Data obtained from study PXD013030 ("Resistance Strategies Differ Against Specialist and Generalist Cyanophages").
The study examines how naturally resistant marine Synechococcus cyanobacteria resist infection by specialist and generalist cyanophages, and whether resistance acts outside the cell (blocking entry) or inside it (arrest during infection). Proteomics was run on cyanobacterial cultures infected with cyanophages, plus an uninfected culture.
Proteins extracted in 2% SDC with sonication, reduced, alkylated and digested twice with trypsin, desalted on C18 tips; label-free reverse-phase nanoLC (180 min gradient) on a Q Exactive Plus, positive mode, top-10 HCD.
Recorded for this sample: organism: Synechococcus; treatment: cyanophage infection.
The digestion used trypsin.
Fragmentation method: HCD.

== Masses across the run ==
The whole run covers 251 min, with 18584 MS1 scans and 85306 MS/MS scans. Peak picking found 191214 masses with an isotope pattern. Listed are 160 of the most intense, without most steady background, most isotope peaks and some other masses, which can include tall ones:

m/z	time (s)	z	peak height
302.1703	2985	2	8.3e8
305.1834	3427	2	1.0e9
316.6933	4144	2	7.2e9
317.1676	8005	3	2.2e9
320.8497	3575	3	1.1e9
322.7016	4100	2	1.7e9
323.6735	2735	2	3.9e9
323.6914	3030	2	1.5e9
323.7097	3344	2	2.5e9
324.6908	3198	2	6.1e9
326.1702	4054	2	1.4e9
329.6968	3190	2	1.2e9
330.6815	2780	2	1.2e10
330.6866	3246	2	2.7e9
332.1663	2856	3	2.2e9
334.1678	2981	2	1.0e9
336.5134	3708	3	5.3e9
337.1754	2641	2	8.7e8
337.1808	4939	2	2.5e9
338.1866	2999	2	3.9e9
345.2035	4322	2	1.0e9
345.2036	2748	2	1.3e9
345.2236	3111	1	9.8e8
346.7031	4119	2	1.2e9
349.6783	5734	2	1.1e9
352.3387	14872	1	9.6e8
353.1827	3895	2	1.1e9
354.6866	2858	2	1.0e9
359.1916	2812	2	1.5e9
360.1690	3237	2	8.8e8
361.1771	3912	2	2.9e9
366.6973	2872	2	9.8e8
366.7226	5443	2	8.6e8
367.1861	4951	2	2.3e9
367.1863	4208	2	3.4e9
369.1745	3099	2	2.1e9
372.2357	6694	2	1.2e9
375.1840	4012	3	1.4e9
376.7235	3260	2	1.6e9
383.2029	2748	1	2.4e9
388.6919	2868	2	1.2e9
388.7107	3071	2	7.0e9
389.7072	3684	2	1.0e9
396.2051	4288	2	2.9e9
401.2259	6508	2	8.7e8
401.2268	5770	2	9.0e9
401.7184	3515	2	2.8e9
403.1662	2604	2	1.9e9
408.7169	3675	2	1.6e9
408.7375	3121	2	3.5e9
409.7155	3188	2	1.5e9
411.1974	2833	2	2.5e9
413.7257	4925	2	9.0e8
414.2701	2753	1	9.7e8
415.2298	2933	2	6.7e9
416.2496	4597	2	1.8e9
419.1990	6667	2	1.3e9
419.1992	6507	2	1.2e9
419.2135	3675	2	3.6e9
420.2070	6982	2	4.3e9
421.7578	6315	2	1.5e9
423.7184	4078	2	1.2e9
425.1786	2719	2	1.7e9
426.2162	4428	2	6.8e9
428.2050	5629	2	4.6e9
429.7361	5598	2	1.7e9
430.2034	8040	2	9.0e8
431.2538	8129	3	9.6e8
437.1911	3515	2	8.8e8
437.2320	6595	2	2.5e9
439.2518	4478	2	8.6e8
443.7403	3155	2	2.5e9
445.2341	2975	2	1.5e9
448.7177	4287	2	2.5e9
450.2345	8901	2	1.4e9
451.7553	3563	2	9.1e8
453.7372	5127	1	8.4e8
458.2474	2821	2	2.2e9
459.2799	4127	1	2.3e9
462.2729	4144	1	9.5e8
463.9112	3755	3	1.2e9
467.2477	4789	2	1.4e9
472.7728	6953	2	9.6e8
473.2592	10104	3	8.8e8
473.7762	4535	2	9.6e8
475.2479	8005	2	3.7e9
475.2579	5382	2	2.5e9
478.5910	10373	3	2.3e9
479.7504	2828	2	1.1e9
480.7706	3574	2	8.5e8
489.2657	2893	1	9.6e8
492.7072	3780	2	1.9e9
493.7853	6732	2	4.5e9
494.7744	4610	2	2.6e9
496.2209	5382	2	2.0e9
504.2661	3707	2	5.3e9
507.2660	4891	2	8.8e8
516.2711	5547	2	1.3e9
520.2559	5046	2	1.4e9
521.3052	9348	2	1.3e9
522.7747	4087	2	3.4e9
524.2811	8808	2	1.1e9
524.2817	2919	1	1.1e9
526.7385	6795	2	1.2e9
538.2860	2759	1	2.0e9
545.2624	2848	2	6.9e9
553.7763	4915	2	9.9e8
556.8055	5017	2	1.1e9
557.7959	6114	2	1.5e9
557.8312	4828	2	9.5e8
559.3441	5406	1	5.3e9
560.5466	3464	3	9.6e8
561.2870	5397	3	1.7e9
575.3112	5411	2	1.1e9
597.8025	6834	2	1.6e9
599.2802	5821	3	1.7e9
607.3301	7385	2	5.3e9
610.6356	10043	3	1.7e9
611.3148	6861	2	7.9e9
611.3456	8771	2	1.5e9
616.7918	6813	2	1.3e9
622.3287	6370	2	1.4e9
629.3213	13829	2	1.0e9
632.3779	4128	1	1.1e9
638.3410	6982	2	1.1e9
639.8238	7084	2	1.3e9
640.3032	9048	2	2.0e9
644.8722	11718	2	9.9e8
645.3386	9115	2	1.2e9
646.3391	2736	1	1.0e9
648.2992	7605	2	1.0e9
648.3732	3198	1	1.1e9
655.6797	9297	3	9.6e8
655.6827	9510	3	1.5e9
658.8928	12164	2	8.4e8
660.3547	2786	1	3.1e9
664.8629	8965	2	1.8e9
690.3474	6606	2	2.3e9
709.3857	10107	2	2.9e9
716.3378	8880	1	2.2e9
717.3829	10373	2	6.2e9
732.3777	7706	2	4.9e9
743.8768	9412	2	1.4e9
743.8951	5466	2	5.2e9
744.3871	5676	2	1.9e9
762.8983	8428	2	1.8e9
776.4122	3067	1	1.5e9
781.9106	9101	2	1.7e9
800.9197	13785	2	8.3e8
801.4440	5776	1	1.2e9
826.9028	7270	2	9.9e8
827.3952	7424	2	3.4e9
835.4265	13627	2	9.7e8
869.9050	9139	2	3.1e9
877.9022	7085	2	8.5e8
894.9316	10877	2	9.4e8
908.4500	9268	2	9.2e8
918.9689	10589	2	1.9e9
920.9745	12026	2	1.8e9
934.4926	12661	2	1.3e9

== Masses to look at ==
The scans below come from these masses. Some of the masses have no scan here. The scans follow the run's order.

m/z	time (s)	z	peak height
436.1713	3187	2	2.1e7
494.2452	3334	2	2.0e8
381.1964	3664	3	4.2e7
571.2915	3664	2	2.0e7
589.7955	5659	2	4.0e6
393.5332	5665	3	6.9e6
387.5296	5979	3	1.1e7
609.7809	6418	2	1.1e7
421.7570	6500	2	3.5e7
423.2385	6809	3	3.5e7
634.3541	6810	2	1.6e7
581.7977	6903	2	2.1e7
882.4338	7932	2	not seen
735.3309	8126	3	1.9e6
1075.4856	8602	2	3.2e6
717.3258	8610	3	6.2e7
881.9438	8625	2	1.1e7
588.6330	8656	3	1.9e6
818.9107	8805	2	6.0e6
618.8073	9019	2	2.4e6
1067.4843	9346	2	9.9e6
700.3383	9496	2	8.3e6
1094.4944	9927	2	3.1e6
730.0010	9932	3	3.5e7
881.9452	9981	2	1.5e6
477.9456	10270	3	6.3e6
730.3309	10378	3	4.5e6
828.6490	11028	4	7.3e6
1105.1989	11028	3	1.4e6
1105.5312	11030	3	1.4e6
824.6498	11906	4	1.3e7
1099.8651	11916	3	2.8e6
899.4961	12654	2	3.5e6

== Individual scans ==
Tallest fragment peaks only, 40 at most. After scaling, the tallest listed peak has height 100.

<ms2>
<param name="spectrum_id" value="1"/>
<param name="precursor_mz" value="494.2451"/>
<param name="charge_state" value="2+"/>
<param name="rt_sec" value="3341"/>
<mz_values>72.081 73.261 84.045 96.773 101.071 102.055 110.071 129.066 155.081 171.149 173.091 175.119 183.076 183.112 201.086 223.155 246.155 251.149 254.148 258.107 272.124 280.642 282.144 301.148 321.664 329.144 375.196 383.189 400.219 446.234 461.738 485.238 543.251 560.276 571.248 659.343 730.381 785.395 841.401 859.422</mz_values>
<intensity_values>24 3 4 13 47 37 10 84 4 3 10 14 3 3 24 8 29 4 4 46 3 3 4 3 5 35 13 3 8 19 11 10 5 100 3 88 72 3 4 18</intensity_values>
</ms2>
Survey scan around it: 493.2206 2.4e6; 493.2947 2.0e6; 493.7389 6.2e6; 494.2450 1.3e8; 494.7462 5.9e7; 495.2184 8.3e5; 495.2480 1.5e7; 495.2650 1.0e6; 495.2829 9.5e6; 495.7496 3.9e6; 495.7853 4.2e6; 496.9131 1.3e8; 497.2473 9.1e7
Peak labels: V immonium = 72.081, E-H2O immonium = 84.045, a1 = 101.071, E immonium = 102.055, y1 = 175.119, y2 = 246.155, b2 = 258.107, int. EAQ = 329.144, p-H2O^2 = 485.238, y7 = 730.381, y8 = 859.422
Best hit: QEGVEAQAR - fair

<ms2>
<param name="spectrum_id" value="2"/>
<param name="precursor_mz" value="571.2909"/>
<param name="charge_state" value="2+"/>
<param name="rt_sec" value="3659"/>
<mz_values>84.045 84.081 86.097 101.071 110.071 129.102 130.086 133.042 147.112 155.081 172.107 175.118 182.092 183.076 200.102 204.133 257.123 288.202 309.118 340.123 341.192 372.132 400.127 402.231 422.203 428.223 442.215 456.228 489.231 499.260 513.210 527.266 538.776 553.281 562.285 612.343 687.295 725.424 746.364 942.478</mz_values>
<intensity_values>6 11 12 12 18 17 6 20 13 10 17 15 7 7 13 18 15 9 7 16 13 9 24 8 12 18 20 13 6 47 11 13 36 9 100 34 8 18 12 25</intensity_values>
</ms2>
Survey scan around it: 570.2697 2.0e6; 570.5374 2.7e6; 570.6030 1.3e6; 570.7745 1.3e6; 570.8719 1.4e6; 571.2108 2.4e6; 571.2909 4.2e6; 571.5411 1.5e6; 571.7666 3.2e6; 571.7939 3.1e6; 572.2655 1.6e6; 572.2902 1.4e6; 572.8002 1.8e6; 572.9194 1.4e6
Peak labels: Q-NH3 immonium = 84.045, K-NH3 immonium = 84.081, L/I immonium = 86.097, a1 = 101.071, H immonium = 110.071, y1-H2O = 129.102, y1-NH3 = 130.086, C(cam) immonium = 133.042, y1 = 147.112, a2 = 172.107, b2-H2O = 182.092, b2-NH3 = 183.076, b2 = 200.102, y2 = 204.133, b3 = 257.123, y3 = 341.192, b4-NH3 = 400.127, y4 = 428.223, b10-H2O^2 = 489.231, y5 = 499.260, b5-NH3 = 513.210, p-H2O^2 = 562.285, y6 = 612.343, y7 = 725.424, y9 = 942.478
Best hit: QAGC[Carbamidomethyl]LIASHGK - firm

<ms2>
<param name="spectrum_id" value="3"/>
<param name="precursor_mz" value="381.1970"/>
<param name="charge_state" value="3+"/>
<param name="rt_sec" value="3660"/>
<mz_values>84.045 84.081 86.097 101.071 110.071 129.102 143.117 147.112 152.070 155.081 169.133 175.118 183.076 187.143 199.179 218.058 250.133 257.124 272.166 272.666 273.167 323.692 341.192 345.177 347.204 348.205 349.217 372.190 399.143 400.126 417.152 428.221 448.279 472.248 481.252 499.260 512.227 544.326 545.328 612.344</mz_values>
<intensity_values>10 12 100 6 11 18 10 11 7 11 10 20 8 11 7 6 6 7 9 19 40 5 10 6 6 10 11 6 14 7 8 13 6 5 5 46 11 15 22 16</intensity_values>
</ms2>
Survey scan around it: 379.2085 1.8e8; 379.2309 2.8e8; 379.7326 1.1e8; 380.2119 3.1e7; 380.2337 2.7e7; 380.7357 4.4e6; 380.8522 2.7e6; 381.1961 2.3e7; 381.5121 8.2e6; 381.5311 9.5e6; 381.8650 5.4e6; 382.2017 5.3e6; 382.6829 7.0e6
Same neutral mass as scan 2, in a different charge state and at about the same time. Shared peaks include that scan's b3, y1, y3, y4, y5 and y6.
Peak labels: Q-NH3 immonium = 84.045, K-NH3 immonium = 84.081, L/I immonium = 86.097, a1 = 101.071, H immonium = 110.071, y1-H2O = 129.102, y1 = 147.112, b2-NH3 = 183.076, int. GC[Carbamidomethyl] = 218.058, y5^2 = 250.133, b3 = 257.124, y3 = 341.192, b4-H2O = 399.143, b4-NH3 = 400.126, b4 = 417.152, y4 = 428.221, y5-H2O = 481.252, y5 = 499.260, b5-H2O = 512.227, y6 = 612.344
Best hit: QAGC[Carbamidomethyl]LIASHGK - firm

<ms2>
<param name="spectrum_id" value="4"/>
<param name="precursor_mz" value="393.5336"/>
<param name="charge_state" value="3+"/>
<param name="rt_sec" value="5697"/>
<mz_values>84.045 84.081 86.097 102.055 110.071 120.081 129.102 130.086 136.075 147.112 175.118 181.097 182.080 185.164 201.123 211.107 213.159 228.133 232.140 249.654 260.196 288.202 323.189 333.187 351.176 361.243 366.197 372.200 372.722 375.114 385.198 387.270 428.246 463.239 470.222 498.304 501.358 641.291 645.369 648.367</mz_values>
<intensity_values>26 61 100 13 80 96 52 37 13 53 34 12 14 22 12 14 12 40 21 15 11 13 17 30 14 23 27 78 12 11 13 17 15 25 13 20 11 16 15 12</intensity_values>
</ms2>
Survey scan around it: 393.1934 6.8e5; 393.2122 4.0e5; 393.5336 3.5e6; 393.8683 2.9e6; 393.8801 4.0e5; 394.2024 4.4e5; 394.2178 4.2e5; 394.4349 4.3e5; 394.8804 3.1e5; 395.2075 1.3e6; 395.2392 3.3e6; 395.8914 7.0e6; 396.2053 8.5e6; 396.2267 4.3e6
Peak labels: E-H2O immonium = 84.045, K-NH3 immonium = 84.081, L/I immonium = 86.097, E immonium = 102.055, H immonium = 110.071, F immonium = 120.081, y1-H2O = 129.102, y1-NH3 = 130.086, y1 = 147.112, y4^2 = 249.654, y2 = 260.196, y5^2 = 323.189, y3 = 361.243, p-CH4SO^3 = 372.200, y6^2 = 372.722, b5-CH4SO = 470.222, y4 = 498.304, y5 = 645.369
Best hit: M[Oxidation]GTEVFHTLK - firm

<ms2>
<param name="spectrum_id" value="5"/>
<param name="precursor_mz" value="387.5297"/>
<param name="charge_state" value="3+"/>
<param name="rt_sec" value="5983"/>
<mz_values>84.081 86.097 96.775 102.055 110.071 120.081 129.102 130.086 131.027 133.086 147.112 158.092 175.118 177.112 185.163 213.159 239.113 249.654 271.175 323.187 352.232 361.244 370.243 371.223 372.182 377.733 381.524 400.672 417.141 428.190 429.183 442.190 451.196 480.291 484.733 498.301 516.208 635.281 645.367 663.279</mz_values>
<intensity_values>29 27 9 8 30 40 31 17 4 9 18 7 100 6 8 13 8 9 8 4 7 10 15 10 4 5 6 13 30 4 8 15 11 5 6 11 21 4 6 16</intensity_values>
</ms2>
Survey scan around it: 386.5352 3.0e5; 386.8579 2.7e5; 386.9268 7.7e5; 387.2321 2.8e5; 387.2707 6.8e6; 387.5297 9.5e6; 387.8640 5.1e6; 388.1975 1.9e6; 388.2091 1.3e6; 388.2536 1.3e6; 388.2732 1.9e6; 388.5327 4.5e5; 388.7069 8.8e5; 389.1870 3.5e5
Peak labels: K-NH3 immonium = 84.081, L/I immonium = 86.097, H immonium = 110.071, F immonium = 120.081, y1-H2O = 129.102, y1-NH3 = 130.086, y1 = 147.112, int. HT = 239.113, y4^2 = 249.654, y5^2 = 323.187, y3 = 361.244, p-H2O^3 = 381.524, b7^2 = 400.672, b4 = 417.141, b8-H2O^2 = 442.190, b8^2 = 451.196, y4-H2O = 480.291, y4 = 498.301, b5 = 516.208, a6 = 635.281, y5 = 645.367, b6 = 663.279
Best hit: M[Oxidation]GTE[Dehydrated]VFHTLK - tentative; else M[Oxidation]GT[Dehydrated]EVFHTLK - tentative
Same sequence; the site is what is uncertain.

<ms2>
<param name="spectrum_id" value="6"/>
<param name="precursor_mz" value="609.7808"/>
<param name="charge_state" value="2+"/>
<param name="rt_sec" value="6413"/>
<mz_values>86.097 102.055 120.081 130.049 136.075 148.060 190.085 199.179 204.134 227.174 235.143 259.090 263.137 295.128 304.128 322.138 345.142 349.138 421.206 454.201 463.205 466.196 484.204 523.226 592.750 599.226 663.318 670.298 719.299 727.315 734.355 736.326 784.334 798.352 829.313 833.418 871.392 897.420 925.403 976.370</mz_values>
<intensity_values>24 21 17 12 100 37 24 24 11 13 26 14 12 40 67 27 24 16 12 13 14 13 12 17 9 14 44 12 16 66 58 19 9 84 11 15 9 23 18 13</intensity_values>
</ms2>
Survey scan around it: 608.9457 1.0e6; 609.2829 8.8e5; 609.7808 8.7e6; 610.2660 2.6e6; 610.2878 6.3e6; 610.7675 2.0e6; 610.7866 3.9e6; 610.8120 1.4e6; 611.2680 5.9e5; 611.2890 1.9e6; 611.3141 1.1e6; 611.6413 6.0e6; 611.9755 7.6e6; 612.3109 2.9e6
Peak labels: F immonium = 120.081, Y immonium = 136.075, int. YV-CO = 235.143, int. YV = 263.137, b3-H2O = 304.128, b3 = 322.138, b4 = 421.206, y4 = 523.226, y6-CH4SO = 663.318, y5 = 670.298, y6 = 727.315, y7-CH4SO = 734.355, y7 = 798.352, y8-CH4SO = 833.418
Best hit: GTYVAGFSNM[Oxidation]R - firm

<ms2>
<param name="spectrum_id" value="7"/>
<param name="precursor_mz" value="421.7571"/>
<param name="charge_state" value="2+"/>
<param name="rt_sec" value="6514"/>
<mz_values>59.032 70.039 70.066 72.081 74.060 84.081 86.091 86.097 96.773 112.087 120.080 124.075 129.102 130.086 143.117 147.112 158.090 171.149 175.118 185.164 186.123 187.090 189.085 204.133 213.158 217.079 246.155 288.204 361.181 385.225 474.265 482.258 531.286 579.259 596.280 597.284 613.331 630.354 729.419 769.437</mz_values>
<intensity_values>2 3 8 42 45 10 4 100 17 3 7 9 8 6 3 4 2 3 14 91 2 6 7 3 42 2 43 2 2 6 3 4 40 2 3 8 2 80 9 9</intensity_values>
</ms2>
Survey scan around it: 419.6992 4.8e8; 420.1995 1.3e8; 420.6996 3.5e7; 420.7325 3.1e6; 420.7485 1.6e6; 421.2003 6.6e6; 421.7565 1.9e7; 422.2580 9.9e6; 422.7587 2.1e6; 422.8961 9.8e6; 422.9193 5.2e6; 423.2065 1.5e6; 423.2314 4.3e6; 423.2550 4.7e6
Peak labels: V immonium = 72.081, L/I immonium = 86.097, R-NH3 immonium = 112.087, y1-NH3 = 158.090, y1 = 175.118, a2 = 185.164, b2 = 213.158, y2 = 246.155, y3 = 361.181, y4 = 474.265, y5 = 531.286, y6-NH3 = 613.331, y6 = 630.354, y7 = 729.419
Best hit: IVVGIDAR - firm

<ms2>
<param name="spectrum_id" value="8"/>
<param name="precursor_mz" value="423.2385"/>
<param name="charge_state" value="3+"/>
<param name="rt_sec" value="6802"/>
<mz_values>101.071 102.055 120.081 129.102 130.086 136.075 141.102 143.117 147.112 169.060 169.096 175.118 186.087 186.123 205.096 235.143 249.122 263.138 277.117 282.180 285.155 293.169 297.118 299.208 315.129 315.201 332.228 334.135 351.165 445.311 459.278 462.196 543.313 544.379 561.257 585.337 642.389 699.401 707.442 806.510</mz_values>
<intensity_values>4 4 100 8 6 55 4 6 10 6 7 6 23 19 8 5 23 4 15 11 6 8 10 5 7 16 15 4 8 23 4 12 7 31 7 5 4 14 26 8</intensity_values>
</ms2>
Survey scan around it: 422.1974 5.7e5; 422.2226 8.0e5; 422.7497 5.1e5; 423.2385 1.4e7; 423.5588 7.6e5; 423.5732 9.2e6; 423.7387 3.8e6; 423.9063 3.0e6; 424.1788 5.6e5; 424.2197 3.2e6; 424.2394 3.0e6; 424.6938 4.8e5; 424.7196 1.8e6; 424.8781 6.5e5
Peak labels: Q immonium = 101.071, E immonium = 102.055, F immonium = 120.081, y1-H2O = 129.102, y1-NH3 = 130.086, Y immonium = 136.075, y1 = 147.112, int. GQ = 186.087, int. VY-CO = 235.143, a2 = 249.122, int. VY = 263.138, b2 = 277.117, int. GQV = 285.155, int. EGQ-H2O = 297.118, int. LK[Carbamidomethyl] = 299.208, int. EGQ = 315.129, y2-NH3 = 315.201, y2 = 332.228, b3 = 334.135, y3 = 445.311, y7-NH3^2 = 459.278, b4 = 462.196, y4 = 544.379, y5 = 707.442, y6 = 806.510
Best hit: FEGQVYVLK[Carbamidomethyl]K - good

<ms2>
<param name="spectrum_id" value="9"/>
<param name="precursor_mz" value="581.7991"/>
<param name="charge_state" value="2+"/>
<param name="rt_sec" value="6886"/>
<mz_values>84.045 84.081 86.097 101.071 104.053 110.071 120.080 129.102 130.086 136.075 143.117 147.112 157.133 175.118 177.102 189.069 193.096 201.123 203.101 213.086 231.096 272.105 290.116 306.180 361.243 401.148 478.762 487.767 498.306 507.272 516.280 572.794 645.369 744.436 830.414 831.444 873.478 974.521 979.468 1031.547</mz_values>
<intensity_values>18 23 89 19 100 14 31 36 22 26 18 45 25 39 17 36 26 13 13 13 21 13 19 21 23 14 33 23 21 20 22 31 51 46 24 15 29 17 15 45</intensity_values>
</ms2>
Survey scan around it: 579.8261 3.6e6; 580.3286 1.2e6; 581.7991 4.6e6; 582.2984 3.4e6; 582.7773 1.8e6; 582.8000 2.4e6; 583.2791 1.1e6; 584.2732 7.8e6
Compared with scan 4, the neutral mass is about 16.00 Da lighter. Recurring here: scan 4's y1, y3, y4 and y5.
Peak labels: E-H2O immonium = 84.045, K-NH3 immonium = 84.081, L/I immonium = 86.097, M immonium = 104.053, H immonium = 110.071, F immonium = 120.080, y1-H2O = 129.102, y1-NH3 = 130.086, y1 = 147.112, b2 = 189.069, int. TE-CO = 203.101, int. TE-H2O = 213.086, int. TE = 231.096, b3-H2O = 272.105, b3 = 290.116, y3 = 361.243, b4-H2O = 401.148, y8-H2O^2 = 478.762, y8^2 = 487.767, y4 = 498.306, y9-H2O^2 = 507.272, y9^2 = 516.280, p-H2O^2 = 572.794, y5 = 645.369, y6 = 744.436, y7 = 873.478, y8 = 974.521, y9 = 1031.547
Best hit: MGTEVFHTLK - firm

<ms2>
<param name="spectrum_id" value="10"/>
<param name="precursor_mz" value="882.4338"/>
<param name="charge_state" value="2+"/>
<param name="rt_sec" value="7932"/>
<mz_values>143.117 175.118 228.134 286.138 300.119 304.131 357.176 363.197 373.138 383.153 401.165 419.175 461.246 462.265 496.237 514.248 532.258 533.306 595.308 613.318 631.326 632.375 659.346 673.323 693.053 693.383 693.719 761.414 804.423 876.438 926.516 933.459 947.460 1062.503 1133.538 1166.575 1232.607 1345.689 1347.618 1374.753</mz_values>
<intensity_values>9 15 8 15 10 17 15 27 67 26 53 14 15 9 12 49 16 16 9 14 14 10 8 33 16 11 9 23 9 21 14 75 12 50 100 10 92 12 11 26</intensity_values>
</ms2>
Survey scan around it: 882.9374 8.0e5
Peak labels: y1 = 175.118, b3-H2O = 300.119, int. VAEG = 357.176, y3 = 363.197, b4-H2O = 401.165, b4 = 419.175, y4 = 462.265, b5-H2O = 514.248, b5 = 532.258, y5 = 533.306, b6-H2O = 613.318, b6 = 631.326, y6 = 632.375, y7 = 761.414, y8 = 876.438, y9 = 933.459, y10 = 1062.503, y11 = 1133.538, y12 = 1232.607, y13 = 1345.689
Best hit: DTTTIVAEGN[Deamidated]EVAVSTR - firm

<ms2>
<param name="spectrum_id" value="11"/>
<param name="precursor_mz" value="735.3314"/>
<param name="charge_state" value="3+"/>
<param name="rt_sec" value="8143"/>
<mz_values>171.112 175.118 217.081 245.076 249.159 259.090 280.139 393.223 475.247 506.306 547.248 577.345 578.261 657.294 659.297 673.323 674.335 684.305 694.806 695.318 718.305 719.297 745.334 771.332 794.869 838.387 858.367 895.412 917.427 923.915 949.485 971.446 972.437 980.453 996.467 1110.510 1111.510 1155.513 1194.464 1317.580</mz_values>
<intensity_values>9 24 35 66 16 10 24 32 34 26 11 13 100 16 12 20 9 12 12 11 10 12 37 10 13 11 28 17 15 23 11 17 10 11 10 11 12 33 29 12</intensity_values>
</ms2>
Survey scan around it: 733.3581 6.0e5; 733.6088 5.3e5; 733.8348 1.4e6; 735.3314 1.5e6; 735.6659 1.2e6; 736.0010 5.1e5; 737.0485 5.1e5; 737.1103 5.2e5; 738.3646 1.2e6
Peak labels: int. LG = 171.112, y1 = 175.118, a2 = 217.081, b2 = 245.076, y5 = 547.248, y10-H2O^2 = 578.261, y12^2 = 659.297, y6 = 684.305, y13^2 = 694.806, y14^2 = 745.334, y7 = 771.332, y15^2 = 794.869, y16^2 = 838.387, y8 = 858.367, y17^2 = 895.412, y18^2 = 923.915, y9 = 971.446, y19^2 = 980.453, y10-H2O = 1155.513, y12 = 1317.580
Best hit: DELGNSVTASGW[Oxidation]LSSHAEGDR - fair

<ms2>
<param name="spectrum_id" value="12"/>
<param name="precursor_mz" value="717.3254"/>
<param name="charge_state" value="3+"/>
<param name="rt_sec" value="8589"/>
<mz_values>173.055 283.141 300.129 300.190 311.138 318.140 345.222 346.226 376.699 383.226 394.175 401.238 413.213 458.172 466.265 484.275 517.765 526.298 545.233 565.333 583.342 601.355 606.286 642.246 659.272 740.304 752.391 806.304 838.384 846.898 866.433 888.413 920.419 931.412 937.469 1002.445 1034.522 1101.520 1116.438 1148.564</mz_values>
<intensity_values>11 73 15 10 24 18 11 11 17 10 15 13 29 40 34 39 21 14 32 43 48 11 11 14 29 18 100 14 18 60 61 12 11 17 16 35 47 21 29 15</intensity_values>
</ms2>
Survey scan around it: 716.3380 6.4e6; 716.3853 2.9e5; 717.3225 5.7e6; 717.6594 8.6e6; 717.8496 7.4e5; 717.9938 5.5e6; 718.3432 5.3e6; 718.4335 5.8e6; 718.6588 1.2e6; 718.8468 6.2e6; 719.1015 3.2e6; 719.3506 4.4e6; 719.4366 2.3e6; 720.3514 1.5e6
Peak labels: a2 = 283.141, b2 = 311.138, y6^2 = 376.699, b3-CH4SO = 394.175, b3 = 458.172, y9^2 = 517.765, int. PGQFD = 545.233, int. PGQFDN = 659.272, b6 = 740.304, y6 = 752.391, y15-NH3^2 = 838.384, y15^2 = 846.898, y7 = 866.433, y16^2 = 920.419, y8 = 937.469, b17^2 = 1002.445, y9 = 1034.522, b9 = 1116.438, y10 = 1148.564
Best hit: YFM[Oxidation]PGQFDNPANPE[Dehydrated]IHFK - speculative

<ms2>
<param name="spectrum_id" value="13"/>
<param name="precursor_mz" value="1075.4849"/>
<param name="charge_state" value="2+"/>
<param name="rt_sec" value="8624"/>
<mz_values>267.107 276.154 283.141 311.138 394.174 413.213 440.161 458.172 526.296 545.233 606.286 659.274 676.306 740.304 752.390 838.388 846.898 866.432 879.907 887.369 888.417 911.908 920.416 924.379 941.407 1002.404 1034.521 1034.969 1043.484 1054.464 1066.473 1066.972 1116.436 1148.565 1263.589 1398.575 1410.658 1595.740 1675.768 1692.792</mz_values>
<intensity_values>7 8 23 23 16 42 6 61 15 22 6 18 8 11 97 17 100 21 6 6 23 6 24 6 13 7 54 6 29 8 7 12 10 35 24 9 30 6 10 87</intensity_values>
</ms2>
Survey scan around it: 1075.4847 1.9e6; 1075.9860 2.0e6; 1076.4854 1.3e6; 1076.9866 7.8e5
Peak labels: a2 = 283.141, b2 = 311.138, b3-CH4SO = 394.174, b3-H2O = 440.161, b3 = 458.172, int. PGQFDN = 659.274, b6 = 740.304, y6 = 752.390, y15-NH3^2 = 838.388, y15^2 = 846.898, y7 = 866.432, b7 = 887.369, y16-CH4SO^2 = 888.417, y16-NH3^2 = 911.908, y16^2 = 920.416, b8 = 1002.404, y9 = 1034.521, p-CH4SO^2 = 1043.484, p-H2O^2 = 1066.473, p-NH3^2 = 1066.972, b9 = 1116.436, y10 = 1148.565, y11 = 1263.589, b12 = 1398.575, y12 = 1410.658, y14 = 1595.740, y15-NH3 = 1675.768, y15 = 1692.792
Best hit: YFM[Oxidation]PGQFDNPANPE[Dehydrated]IHFK - speculative

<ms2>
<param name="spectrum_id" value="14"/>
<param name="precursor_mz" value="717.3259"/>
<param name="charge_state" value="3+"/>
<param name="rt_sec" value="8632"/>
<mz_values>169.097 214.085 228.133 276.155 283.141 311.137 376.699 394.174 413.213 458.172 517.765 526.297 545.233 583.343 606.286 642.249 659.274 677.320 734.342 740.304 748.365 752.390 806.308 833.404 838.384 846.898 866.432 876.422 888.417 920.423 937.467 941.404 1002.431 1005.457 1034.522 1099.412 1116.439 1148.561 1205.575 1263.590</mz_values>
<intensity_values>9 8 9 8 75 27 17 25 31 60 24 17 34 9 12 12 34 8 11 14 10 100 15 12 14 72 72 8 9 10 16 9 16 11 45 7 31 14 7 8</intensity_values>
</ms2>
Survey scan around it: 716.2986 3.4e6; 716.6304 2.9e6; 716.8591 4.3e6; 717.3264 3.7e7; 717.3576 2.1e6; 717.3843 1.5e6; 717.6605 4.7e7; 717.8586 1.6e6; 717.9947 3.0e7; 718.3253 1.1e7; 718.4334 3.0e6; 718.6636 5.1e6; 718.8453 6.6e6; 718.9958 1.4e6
Peak labels: int. PA = 169.097, a2 = 283.141, b2 = 311.137, y6^2 = 376.699, b3-CH4SO = 394.174, b3 = 458.172, y9^2 = 517.765, int. PGQFD = 545.233, int. PGQFDN = 659.274, b6 = 740.304, y15-NH3^2 = 838.384, y15^2 = 846.898, y7 = 866.432, y16-CH4SO^2 = 888.417, y16^2 = 920.423, y8 = 937.467, b17^2 = 1002.431, y9 = 1034.522, b9-NH3 = 1099.412, b9 = 1116.439, y10 = 1148.561, y11 = 1263.590
Best hit: YFM[Oxidation]PGQFDNPANPE[Dehydrated]IHFK - speculative

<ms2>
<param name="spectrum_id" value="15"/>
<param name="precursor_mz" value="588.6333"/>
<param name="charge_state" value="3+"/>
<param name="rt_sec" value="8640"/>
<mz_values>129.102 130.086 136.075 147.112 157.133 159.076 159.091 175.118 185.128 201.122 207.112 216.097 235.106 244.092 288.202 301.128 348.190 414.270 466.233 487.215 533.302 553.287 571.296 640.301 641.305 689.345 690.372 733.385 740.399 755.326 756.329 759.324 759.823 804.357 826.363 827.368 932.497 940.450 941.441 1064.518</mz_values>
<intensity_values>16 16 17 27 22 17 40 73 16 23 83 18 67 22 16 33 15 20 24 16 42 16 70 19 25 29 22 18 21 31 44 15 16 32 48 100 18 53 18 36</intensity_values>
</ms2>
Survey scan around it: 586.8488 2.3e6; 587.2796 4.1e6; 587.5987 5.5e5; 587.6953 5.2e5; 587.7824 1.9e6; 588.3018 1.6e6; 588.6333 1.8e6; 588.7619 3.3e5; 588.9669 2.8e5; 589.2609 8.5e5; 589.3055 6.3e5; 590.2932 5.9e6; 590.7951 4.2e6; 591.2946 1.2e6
Peak labels: y1 = 175.118, y5 = 533.302, y9 = 932.497
Best hit: DTTTIVAEGNEVAVSTR at M+1 - tentative

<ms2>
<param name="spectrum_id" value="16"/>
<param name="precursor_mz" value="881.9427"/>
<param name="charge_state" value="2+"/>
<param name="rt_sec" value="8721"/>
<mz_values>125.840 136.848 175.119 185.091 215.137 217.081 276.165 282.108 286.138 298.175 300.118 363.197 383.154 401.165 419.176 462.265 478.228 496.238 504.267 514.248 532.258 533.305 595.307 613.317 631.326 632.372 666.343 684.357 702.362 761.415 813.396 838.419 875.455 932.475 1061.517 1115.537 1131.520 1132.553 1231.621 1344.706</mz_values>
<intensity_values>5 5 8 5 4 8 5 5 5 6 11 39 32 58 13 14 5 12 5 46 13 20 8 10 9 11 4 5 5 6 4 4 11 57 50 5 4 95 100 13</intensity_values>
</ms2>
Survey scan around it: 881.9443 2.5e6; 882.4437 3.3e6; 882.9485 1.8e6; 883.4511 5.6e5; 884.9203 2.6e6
Against scan 10, this peptide measures about 0.98 Da lighter. Recurring here: scan 10's b5, b6, y1, y3, y4, y5, y6 and y7. Shifted by that mass: that scan's y8 to 875.455, y9 to 932.475, y10 to 1061.517, y11 to 1132.553, y12 to 1231.621.
Peak labels: y1 = 175.119, int. TI = 215.137, b2 = 217.081, y2 = 276.165, b3-H2O = 300.118, y3 = 363.197, b4-H2O = 401.165, b4 = 419.176, y4 = 462.265, a5 = 504.267, b5-H2O = 514.248, b5 = 532.258, y5 = 533.305, b6-H2O = 613.317, b6 = 631.326, y6 = 632.372, b7-H2O = 684.357, b7 = 702.362, y7 = 761.415, b8-H2O = 813.396, y8 = 875.455, y9 = 932.475, y10 = 1061.517, y11-NH3 = 1115.537, b11 = 1131.520, y11 = 1132.553, y12 = 1231.621, y13 = 1344.706
Best hit: DTTTIVAEGNEVAVSTR - firm

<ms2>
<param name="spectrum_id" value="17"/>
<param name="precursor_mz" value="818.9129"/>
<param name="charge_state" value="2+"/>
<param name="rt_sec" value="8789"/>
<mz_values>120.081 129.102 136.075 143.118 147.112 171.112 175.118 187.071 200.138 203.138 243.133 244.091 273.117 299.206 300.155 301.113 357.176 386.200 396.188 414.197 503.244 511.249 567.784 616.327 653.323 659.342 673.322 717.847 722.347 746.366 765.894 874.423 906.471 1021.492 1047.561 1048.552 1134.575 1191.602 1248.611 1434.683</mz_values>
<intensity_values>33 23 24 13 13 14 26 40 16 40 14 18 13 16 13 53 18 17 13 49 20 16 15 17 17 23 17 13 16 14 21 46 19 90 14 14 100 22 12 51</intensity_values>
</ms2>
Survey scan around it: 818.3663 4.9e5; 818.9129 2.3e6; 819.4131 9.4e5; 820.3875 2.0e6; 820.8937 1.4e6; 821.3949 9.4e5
Peak labels: F immonium = 120.081, int. AV-CO = 143.118, int. AV = 171.112, int. AD = 187.071, b2 = 200.138, y2 = 203.138, int. EL = 243.133, int. GGE = 244.091, b3 = 299.206, int. GEL = 300.155, int. GGGE = 301.113, int. GGEL = 357.176, y6 = 503.244, b11^2 = 511.249, y7 = 616.327, b15^2 = 653.323, b16^2 = 717.847, b8 = 746.366, b10 = 874.423, b11 = 1021.492, b12 = 1134.575, b13 = 1191.602, b14 = 1248.611, b16 = 1434.683
Best hit: KAVSADSSGAFIGGGELA - firm

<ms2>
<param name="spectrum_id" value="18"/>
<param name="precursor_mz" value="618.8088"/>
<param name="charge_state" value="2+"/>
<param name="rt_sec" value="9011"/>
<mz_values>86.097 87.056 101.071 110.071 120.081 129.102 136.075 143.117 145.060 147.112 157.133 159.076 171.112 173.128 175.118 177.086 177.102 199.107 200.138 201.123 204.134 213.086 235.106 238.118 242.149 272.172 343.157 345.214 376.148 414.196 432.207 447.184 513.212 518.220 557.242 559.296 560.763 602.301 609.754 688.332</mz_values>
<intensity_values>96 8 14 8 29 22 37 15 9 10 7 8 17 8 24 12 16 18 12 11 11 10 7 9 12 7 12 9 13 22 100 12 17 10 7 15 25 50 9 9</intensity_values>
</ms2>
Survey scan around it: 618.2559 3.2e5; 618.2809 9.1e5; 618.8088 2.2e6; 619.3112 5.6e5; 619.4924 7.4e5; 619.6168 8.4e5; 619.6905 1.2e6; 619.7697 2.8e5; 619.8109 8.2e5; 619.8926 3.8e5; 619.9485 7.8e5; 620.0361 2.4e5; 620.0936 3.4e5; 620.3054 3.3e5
Peak labels: L/I immonium = 86.097, Y immonium = 136.075, int. LG-CO = 143.117, int. GS = 145.060, y2-H2O = 159.076, int. LG = 171.112, y2 = 177.086, int. PT = 199.107, b2-H2O = 213.086, int. YA = 235.106, int. ALG = 242.149, b3-H2O = 376.148, y5-H2O = 414.196, y5 = 432.207, b4-H2O = 447.184, b5-H2O = 518.220, b7-H2O = 688.332
Best hit: ETYAALGVPTGSA - tentative

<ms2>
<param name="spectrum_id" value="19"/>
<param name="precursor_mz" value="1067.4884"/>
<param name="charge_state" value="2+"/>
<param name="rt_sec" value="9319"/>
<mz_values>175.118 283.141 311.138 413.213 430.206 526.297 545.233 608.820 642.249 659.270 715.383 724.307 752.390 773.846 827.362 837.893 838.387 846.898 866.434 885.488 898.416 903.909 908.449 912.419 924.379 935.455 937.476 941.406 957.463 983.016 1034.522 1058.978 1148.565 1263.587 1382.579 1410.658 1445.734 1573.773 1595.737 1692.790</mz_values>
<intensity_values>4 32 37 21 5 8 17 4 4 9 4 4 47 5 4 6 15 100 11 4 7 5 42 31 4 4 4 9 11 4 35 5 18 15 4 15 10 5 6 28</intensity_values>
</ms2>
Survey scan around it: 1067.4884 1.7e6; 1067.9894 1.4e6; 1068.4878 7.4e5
Peak labels: a2 = 283.141, b2 = 311.138, int. PGQF = 430.206, int. PGQFDN = 659.270, b6 = 724.307, y6 = 752.390, y15-H2O^2 = 837.893, y15-NH3^2 = 838.387, y15^2 = 846.898, y7 = 866.434, y16-NH3^2 = 903.909, y16^2 = 912.419, y8 = 937.476, y9 = 1034.522, p-NH3^2 = 1058.978, y10 = 1148.565, y11 = 1263.587, b12 = 1382.579, y12 = 1410.658, y14 = 1595.737, y15 = 1692.790
Best hit: YFMPGQFDNPANPE[Dehydrated]IHFK - tentative

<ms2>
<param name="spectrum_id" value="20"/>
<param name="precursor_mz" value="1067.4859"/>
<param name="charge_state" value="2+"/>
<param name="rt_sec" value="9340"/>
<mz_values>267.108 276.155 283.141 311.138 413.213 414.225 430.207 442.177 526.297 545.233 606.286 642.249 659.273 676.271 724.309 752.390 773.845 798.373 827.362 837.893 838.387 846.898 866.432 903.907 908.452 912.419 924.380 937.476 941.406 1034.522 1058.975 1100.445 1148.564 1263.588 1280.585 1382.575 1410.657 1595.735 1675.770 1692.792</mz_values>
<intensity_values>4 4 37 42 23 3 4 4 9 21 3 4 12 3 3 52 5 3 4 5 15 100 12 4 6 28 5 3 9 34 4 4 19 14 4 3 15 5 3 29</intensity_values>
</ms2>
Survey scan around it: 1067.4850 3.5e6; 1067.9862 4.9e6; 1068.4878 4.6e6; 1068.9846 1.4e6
Peak labels: a2 = 283.141, b2 = 311.138, b3 = 442.177, int. PGQFDN = 659.273, b6 = 724.309, y6 = 752.390, y14^2 = 798.373, y15-H2O^2 = 837.893, y15-NH3^2 = 838.387, y15^2 = 846.898, y7 = 866.432, y16-NH3^2 = 903.907, y16^2 = 912.419, y8 = 937.476, y9 = 1034.522, p-NH3^2 = 1058.975, b9 = 1100.445, y10 = 1148.564, y11 = 1263.588, b12 = 1382.575, y12 = 1410.657, y14 = 1595.735, y15-NH3 = 1675.770, y15 = 1692.792
Best hit: YFMPGQFDNPANPE[Dehydrated]IHFK - tentative

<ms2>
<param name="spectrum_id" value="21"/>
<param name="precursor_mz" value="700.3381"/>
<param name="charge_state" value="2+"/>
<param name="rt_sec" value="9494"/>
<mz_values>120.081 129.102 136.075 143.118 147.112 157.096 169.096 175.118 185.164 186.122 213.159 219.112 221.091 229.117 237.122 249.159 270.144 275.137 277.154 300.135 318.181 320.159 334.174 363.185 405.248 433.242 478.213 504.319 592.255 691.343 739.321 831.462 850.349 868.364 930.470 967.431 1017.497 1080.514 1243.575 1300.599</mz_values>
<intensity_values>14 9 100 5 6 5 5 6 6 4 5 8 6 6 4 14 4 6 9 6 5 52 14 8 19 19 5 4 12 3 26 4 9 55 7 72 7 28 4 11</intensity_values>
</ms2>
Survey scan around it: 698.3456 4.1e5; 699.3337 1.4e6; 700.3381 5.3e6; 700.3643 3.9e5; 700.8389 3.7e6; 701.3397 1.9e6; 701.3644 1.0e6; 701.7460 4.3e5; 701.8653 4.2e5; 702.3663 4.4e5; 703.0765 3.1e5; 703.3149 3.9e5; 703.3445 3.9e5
Peak labels: F immonium = 120.081, a2 = 129.102, Y immonium = 136.075, y1 = 147.112, b2 = 157.096, int. LV-CO = 185.164, int. LV = 213.159, int. GY = 221.091, int. VE = 229.117, int. YL-CO = 249.159, int. YL = 277.154, b3 = 320.159, int. GYL = 334.174, y3 = 363.185, a4 = 405.248, b4 = 433.242, y4 = 478.213, y5 = 592.255, y6 = 739.321, y7-H2O = 850.349, y7 = 868.364, y8 = 967.431, y9 = 1080.514, y10 = 1243.575, y11 = 1300.599
Best hit: VGYLVEFNDTDK - firm

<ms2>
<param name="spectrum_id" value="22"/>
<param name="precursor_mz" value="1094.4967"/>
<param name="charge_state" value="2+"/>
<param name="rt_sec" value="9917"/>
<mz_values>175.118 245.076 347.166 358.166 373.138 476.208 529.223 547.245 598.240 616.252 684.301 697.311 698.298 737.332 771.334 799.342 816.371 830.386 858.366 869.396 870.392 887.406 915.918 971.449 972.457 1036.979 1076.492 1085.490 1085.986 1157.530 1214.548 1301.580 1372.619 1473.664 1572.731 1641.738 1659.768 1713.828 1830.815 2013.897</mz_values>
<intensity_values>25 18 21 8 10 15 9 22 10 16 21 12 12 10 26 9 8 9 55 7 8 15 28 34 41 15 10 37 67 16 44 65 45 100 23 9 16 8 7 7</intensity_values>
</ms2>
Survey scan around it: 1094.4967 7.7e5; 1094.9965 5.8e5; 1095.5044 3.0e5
Peak labels: y1 = 175.118, b2 = 245.076, y3 = 347.166, y4 = 476.208, b5 = 529.223, y5 = 547.245, b6-H2O = 598.240, b6 = 616.252, y6 = 684.301, b7-H2O = 697.311, b7-NH3 = 698.298, y14^2 = 737.332, y7 = 771.334, b8-NH3 = 799.342, b8 = 816.371, y16^2 = 830.386, y8 = 858.366, b9-H2O = 869.396, b9-H2O+i = 870.392, b9 = 887.406, y18^2 = 915.918, y9 = 971.449, y19^2 = 972.457, y20^2 = 1036.979, p-H2O^2 = 1085.490, p-NH3^2 = 1085.986, y10 = 1157.530, y11 = 1214.548, y12 = 1301.580, y13 = 1372.619, y14 = 1473.664, y15 = 1572.731, b16 = 1641.738, y16 = 1659.768, y18 = 1830.815
Best hit: DELGNSVTASGWLSSHAEGDR - firm

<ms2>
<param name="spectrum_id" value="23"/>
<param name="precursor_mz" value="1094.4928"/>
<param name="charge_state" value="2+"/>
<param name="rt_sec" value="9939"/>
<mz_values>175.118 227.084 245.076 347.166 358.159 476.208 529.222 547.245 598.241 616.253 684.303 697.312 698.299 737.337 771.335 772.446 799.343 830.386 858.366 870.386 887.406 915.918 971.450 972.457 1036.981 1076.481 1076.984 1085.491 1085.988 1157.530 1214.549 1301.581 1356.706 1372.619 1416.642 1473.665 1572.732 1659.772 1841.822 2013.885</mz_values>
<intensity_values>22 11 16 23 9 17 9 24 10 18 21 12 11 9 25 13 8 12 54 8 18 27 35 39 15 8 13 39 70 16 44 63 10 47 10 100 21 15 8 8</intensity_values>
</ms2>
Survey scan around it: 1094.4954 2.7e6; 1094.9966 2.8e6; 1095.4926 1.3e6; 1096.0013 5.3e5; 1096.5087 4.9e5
The same precursor as scan 22 and at about the same time. The peaks in common include that scan's y14, y14^2, y15, y16, y16^2, y18^2, y19^2 and y20^2.
Peak labels: y1 = 175.118, b2 = 245.076, y3 = 347.166, b3 = 358.159, y4 = 476.208, b5 = 529.222, y5 = 547.245, b6-H2O = 598.241, b6 = 616.253, y6 = 684.303, b7-H2O = 697.312, b7-NH3 = 698.299, y14^2 = 737.337, y7 = 771.335, b8-NH3 = 799.343, y16^2 = 830.386, y8 = 858.366, b9-NH3 = 870.386, b9 = 887.406, y18^2 = 915.918, y9 = 971.450, y19^2 = 972.457, y20^2 = 1036.981, p-H2O^2 = 1085.491, p-NH3^2 = 1085.988, y10 = 1157.530, y11 = 1214.549, y12 = 1301.581, y13 = 1372.619, y14 = 1473.665, y15 = 1572.732, y16 = 1659.772, b18 = 1841.822, b20 = 2013.885
Best hit: DELGNSVTASGWLSSHAEGDR - firm

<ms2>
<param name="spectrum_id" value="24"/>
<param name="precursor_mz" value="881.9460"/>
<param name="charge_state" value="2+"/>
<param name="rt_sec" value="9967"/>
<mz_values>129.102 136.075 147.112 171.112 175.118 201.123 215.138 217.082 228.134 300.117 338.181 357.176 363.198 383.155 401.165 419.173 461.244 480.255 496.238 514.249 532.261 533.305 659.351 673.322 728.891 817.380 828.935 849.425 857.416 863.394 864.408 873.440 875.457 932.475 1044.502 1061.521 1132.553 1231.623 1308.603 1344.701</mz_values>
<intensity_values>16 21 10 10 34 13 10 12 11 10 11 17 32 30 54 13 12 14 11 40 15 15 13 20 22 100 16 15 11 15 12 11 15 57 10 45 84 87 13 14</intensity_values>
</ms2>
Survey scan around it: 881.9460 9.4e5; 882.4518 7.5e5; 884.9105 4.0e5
The same precursor as scan 16, but 21 min later. Recurring here: that scan's y3, y5, y8, y9, y10, y11, y12 and y13.
Peak labels: int. VA = 171.112, y1 = 175.118, int. TI = 215.138, b2 = 217.082, b3-H2O = 300.117, int. VAEG = 357.176, y3 = 363.198, b4-H2O = 401.165, b4 = 419.173, b5-H2O = 514.249, b5 = 532.261, y5 = 533.305, p-NH3^2 = 873.440, y8 = 875.457, y9 = 932.475, y10-NH3 = 1044.502, y10 = 1061.521, y11 = 1132.553, y12 = 1231.623, y13 = 1344.701
Best hit: DTTTIVAEGNEVAVSTR - firm

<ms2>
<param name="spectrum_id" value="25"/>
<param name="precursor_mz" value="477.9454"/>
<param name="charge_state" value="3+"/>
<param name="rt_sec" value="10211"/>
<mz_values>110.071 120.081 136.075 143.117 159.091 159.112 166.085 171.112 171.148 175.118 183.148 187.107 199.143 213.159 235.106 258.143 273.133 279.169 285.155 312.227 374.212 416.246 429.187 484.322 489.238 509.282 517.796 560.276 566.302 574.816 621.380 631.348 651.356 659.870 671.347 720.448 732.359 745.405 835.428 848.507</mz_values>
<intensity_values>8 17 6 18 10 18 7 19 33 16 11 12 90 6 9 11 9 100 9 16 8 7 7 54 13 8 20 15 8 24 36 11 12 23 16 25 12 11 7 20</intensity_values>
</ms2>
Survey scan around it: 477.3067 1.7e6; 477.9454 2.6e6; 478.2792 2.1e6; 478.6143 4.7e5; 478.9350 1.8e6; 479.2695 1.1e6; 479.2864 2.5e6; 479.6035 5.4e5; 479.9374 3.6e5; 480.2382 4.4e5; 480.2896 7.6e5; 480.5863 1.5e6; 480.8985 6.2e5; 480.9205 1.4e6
Peak labels: no assignments
Best hit: none found

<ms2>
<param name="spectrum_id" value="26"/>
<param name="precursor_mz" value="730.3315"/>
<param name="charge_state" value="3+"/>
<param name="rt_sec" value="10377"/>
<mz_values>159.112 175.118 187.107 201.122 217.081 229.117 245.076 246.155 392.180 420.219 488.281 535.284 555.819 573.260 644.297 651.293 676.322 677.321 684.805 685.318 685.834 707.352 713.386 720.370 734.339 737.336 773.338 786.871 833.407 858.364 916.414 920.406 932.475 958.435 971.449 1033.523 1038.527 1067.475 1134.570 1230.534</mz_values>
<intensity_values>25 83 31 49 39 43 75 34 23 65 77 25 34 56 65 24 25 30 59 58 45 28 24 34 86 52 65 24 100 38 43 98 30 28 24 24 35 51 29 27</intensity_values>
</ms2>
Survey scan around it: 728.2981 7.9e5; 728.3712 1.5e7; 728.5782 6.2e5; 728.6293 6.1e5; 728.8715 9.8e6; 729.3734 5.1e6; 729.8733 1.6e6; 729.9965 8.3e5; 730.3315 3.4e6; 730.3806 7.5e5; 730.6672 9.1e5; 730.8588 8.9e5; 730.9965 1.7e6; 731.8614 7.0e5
Compared with scan 22, the neutral mass is about 0.99 Da heavier. The peaks in common include scan 22's b2, y1, y8, y9 and y14^2. Moved by the same mass, divided by the ion's charge: that scan's y18^2 to 916.414.
Peak labels: y1 = 175.118, a2 = 217.081, b2 = 245.076, y12^2 = 651.293, y14^2 = 737.336, y15^2 = 786.871, y8 = 858.364, y18^2 = 916.414, y9 = 971.449
Best hit: DELGN[Deamidated]SVTASGWLSSHAEGDR - fair; else DELGNSVTASGWLSSHAEGDR at M+1 - speculative
The 1 Da shift has two readings: isotope or deamidation.

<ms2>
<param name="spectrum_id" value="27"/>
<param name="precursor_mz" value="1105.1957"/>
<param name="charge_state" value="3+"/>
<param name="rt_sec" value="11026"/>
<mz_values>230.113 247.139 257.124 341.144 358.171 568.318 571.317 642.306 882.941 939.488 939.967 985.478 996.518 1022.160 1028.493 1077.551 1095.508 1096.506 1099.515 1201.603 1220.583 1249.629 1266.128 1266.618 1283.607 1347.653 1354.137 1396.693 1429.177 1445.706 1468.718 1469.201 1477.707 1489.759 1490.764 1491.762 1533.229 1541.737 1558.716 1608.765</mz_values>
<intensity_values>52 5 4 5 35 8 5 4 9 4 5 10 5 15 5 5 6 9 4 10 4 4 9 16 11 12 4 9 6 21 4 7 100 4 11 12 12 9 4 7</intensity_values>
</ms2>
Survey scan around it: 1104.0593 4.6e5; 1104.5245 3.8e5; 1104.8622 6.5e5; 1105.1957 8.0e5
Peak labels: b2 = 230.113, int. QQ = 257.124, b3-NH3 = 341.144, b3 = 358.171, y5 = 571.317, y11^2 = 642.306, y15^2 = 882.941, y16^2 = 939.488, y24^3 = 985.478, y18^2 = 1077.551, y20^2 = 1201.603, y21^2 = 1266.128, y11 = 1283.607, y22^2 = 1347.653, y12 = 1396.693, y23^2 = 1429.177, y24-CH4SO^2 = 1445.706, y24-H2O^2 = 1468.718, y24-NH3^2 = 1469.201, y24^2 = 1477.707, y25-NH3^2 = 1533.229, y25^2 = 1541.737, y14 = 1608.765
Best hit: TQQPYYETM[Oxidation]YILRPDIPEEEVESHVTK at M+2 - firm

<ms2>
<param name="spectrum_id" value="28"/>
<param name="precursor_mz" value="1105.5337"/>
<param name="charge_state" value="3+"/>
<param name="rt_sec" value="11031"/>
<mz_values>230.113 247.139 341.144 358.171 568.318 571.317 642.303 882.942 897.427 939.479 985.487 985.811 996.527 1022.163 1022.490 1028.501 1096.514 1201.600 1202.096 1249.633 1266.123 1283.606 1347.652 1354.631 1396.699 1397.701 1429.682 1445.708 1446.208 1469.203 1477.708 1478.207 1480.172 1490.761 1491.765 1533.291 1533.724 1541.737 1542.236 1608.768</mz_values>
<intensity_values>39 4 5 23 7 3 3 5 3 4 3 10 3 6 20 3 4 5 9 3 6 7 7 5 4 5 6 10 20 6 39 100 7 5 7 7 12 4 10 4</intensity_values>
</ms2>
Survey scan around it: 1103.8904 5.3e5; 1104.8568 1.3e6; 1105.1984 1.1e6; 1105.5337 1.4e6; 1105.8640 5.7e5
Peak labels: b2 = 230.113, b3-NH3 = 341.144, b3 = 358.171, y5 = 571.317, y11^2 = 642.303, y15^2 = 882.942, y16^2 = 939.479, y20^2 = 1201.600, y20^2+i = 1202.096, y21^2 = 1266.123, y11 = 1283.606, y22^2 = 1347.652, y12 = 1396.699, y12+i = 1397.701, y24-CH4SO^2 = 1445.708, y24-CH4SO^2+i = 1446.208, y24-NH3^2 = 1469.203, y24^2 = 1477.708, y24^2+i = 1478.207, y25^2 = 1541.737, y25^2+i = 1542.236, y14 = 1608.768
Best hit: TQQPYYETM[Oxidation]YILRPDIPEEEVESHVTK at M+3 - good

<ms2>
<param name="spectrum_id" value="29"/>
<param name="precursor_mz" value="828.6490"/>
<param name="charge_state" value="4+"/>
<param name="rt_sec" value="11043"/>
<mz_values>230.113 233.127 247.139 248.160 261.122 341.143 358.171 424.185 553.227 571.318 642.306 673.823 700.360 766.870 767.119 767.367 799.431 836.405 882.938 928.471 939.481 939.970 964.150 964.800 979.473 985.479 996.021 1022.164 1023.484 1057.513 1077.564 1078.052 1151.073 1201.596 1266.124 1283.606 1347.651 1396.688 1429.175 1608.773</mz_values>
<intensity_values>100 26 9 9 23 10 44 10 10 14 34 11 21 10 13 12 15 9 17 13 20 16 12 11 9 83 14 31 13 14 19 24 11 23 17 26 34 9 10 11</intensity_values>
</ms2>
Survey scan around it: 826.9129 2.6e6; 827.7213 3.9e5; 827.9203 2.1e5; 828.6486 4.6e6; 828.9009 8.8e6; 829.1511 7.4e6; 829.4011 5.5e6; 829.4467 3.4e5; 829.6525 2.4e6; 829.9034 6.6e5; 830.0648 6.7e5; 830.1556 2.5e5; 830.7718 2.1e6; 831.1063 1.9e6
Peak labels: b2 = 230.113, int. PY-CO = 233.127, y2 = 248.160, int. PY = 261.122, b3-NH3 = 341.143, b3 = 358.171, int. PYY = 424.185, int. PYYE = 553.227, y5 = 571.318, y11^2 = 642.306, y6 = 700.360, y7 = 799.431, y15^2 = 882.938, y8 = 928.471, y16^2 = 939.481, y24^3 = 985.479, y17^2 = 996.021, y9 = 1057.513, y18^2 = 1077.564, y19^2 = 1151.073, y20^2 = 1201.596, y21^2 = 1266.124, y11 = 1283.606, y22^2 = 1347.651, y12 = 1396.688, y23^2 = 1429.175, y14 = 1608.773
Best hit: TQQPYYETM[Oxidation]YILRPDIPEEEVESHVTK - firm

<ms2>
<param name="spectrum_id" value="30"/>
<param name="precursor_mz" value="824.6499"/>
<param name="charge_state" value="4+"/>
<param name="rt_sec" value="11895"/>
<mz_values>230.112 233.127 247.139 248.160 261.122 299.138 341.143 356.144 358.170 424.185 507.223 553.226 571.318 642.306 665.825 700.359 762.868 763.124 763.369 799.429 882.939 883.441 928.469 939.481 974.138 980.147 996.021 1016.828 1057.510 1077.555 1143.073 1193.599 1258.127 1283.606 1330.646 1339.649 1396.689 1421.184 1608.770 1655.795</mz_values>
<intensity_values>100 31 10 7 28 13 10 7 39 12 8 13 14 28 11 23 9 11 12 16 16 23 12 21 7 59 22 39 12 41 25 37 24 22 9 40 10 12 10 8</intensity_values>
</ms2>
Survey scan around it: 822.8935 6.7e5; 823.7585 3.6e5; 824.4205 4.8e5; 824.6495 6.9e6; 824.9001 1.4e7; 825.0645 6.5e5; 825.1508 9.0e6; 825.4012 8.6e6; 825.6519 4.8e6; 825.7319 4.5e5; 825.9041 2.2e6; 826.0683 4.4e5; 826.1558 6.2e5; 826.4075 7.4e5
Against scan 29, the neutral mass is about 16.00 Da lighter. The peaks in common include scan 29's y11, y11^2, y12, y14, y15^2, y16^2, y17^2 and y18^2. Shifted by that mass, divided by the ion's charge: that scan's y19^2 to 1143.073, y20^2 to 1193.599, y21^2 to 1258.127, y22^2 to 1339.649, y23^2 to 1421.184.
Peak labels: b2 = 230.112, int. PY-CO = 233.127, y2 = 248.160, int. PY = 261.122, b3-NH3 = 341.143, int. PEE = 356.144, b3 = 358.170, int. PYY = 424.185, int. PYYE = 553.226, y5 = 571.318, y11^2 = 642.306, y6 = 700.359, y7 = 799.429, y15^2 = 882.939, y15^2+i = 883.441, y8 = 928.469, y16^2 = 939.481, y24^3 = 980.147, y17^2 = 996.021, y9 = 1057.510, y18^2 = 1077.555, y19^2 = 1143.073, y20^2 = 1193.599, y21^2 = 1258.127, y11 = 1283.606, y22-H2O^2 = 1330.646, y22^2 = 1339.649, y12 = 1396.689, y23^2 = 1421.184, y14 = 1608.770
Best hit: TQQPYYETMYILRPDIPEEEVESHVTK - firm

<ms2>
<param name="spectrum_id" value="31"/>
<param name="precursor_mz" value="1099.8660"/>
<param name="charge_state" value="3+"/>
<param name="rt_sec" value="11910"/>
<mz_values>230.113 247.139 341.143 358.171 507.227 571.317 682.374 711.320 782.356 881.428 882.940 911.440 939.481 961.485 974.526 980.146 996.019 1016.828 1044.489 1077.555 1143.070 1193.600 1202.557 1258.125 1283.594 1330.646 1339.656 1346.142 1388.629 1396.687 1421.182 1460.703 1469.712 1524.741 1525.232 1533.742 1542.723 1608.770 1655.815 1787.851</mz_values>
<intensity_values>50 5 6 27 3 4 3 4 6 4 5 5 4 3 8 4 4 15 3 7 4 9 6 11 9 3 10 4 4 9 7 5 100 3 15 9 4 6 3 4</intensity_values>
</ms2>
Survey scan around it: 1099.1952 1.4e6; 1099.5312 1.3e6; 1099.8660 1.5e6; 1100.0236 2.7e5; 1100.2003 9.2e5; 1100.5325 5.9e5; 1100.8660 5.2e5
Peak labels: b2 = 230.113, b3-NH3 = 341.143, b3 = 358.171, y5 = 571.317, y15^2 = 882.940, y8-NH3 = 911.440, y16^2 = 939.481, y24^3 = 980.146, y17^2 = 996.019, y18^2 = 1077.555, y19^2 = 1143.070, y20^2 = 1193.600, y21^2 = 1258.125, y11 = 1283.594, y22-H2O^2 = 1330.646, y22^2 = 1339.656, y12 = 1396.687, y23^2 = 1421.182, y24-H2O^2 = 1460.703, y24^2 = 1469.712, y25-NH3^2 = 1525.232, y25^2 = 1533.742, y14 = 1608.770
Best hit: TQQPYYETMYILRPDIPEEEVESHVTK at M+2 - firm

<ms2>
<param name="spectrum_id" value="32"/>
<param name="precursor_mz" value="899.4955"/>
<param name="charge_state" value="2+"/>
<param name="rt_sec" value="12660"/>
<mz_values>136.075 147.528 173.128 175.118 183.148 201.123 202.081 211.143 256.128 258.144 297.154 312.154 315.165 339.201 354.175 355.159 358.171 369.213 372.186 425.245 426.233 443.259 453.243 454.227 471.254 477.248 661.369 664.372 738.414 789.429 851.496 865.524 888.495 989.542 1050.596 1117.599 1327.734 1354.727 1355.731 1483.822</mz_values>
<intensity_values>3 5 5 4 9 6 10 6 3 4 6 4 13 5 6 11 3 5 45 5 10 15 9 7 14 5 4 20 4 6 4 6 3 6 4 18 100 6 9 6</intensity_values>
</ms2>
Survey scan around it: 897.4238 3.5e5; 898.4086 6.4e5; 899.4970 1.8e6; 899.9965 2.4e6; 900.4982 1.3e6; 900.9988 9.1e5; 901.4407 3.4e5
Peak labels: int. SL-CO = 173.128, int. PI-CO = 183.148, int. SL = 201.123, b2 = 202.081, int. PI = 211.143, int. SLG = 258.144, b3-H2O = 297.154, b3 = 315.165, int. PIGA = 339.201, b4-H2O = 354.175, b4-NH3 = 355.159, b4 = 372.186, a5 = 443.259, b5-H2O = 453.243, b5-NH3 = 454.227, b5 = 471.254, y4 = 477.248, y6 = 661.369, y13^2 = 664.372, b8 = 738.414, y7 = 789.429, y8 = 888.495, y9 = 989.542, y11 = 1117.599, y13 = 1327.734, y15 = 1483.822
Best hit: NSLGVPIGATVQAIQAMK - firm

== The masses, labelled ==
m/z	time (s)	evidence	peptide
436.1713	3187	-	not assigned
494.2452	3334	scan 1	QEGVEAQAR (uncertain)
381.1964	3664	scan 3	QAGC[Carbamidomethyl]LIASHGK
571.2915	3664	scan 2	QAGC[Carbamidomethyl]LIASHGK
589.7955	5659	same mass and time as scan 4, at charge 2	M[Oxidation]GTEVFHTLK
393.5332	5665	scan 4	M[Oxidation]GTEVFHTLK
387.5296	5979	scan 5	M[Oxidation]GTE[Dehydrated]VFHTLK (site uncertain)
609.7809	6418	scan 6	GTYVAGFSNM[Oxidation]R
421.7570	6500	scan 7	IVVGIDAR
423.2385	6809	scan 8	FEGQVYVLK[Carbamidomethyl]K
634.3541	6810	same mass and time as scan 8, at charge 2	FEGQVYVLK[Carbamidomethyl]K
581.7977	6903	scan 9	MGTEVFHTLK
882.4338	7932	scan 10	DTTTIVAEGN[Deamidated]EVAVSTR
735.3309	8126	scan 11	DELGNSVTASGW[Oxidation]LSSHAEGDR (uncertain)
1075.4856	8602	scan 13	YFM[Oxidation]PGQFDNPANPE[Dehydrated]IHFK (only a guess)
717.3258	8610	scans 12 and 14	YFM[Oxidation]PGQFDNPANPE[Dehydrated]IHFK (only a guess)
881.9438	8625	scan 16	DTTTIVAEGNEVAVSTR
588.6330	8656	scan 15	DTTTIVAEGNEVAVSTR at M+1 (only a guess)
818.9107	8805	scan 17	KAVSADSSGAFIGGGELA
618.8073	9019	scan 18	ETYAALGVPTGSA (uncertain)
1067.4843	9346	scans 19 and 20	YFMPGQFDNPANPE[Dehydrated]IHFK (uncertain)
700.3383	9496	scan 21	VGYLVEFNDTDK
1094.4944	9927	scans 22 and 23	DELGNSVTASGWLSSHAEGDR
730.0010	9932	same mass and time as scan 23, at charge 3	DELGNSVTASGWLSSHAEGDR
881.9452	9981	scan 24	DTTTIVAEGNEVAVSTR
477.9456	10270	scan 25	not assigned
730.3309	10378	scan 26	DELGN[Deamidated]SVTASGWLSSHAEGDR (uncertain)
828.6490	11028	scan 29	TQQPYYETM[Oxidation]YILRPDIPEEEVESHVTK
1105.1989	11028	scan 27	TQQPYYETM[Oxidation]YILRPDIPEEEVESHVTK at M+2
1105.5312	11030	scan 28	TQQPYYETM[Oxidation]YILRPDIPEEEVESHVTK at M+3
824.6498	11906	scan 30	TQQPYYETMYILRPDIPEEEVESHVTK
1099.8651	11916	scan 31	TQQPYYETMYILRPDIPEEEVESHVTK at M+2
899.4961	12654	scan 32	NSLGVPIGATVQAIQAMK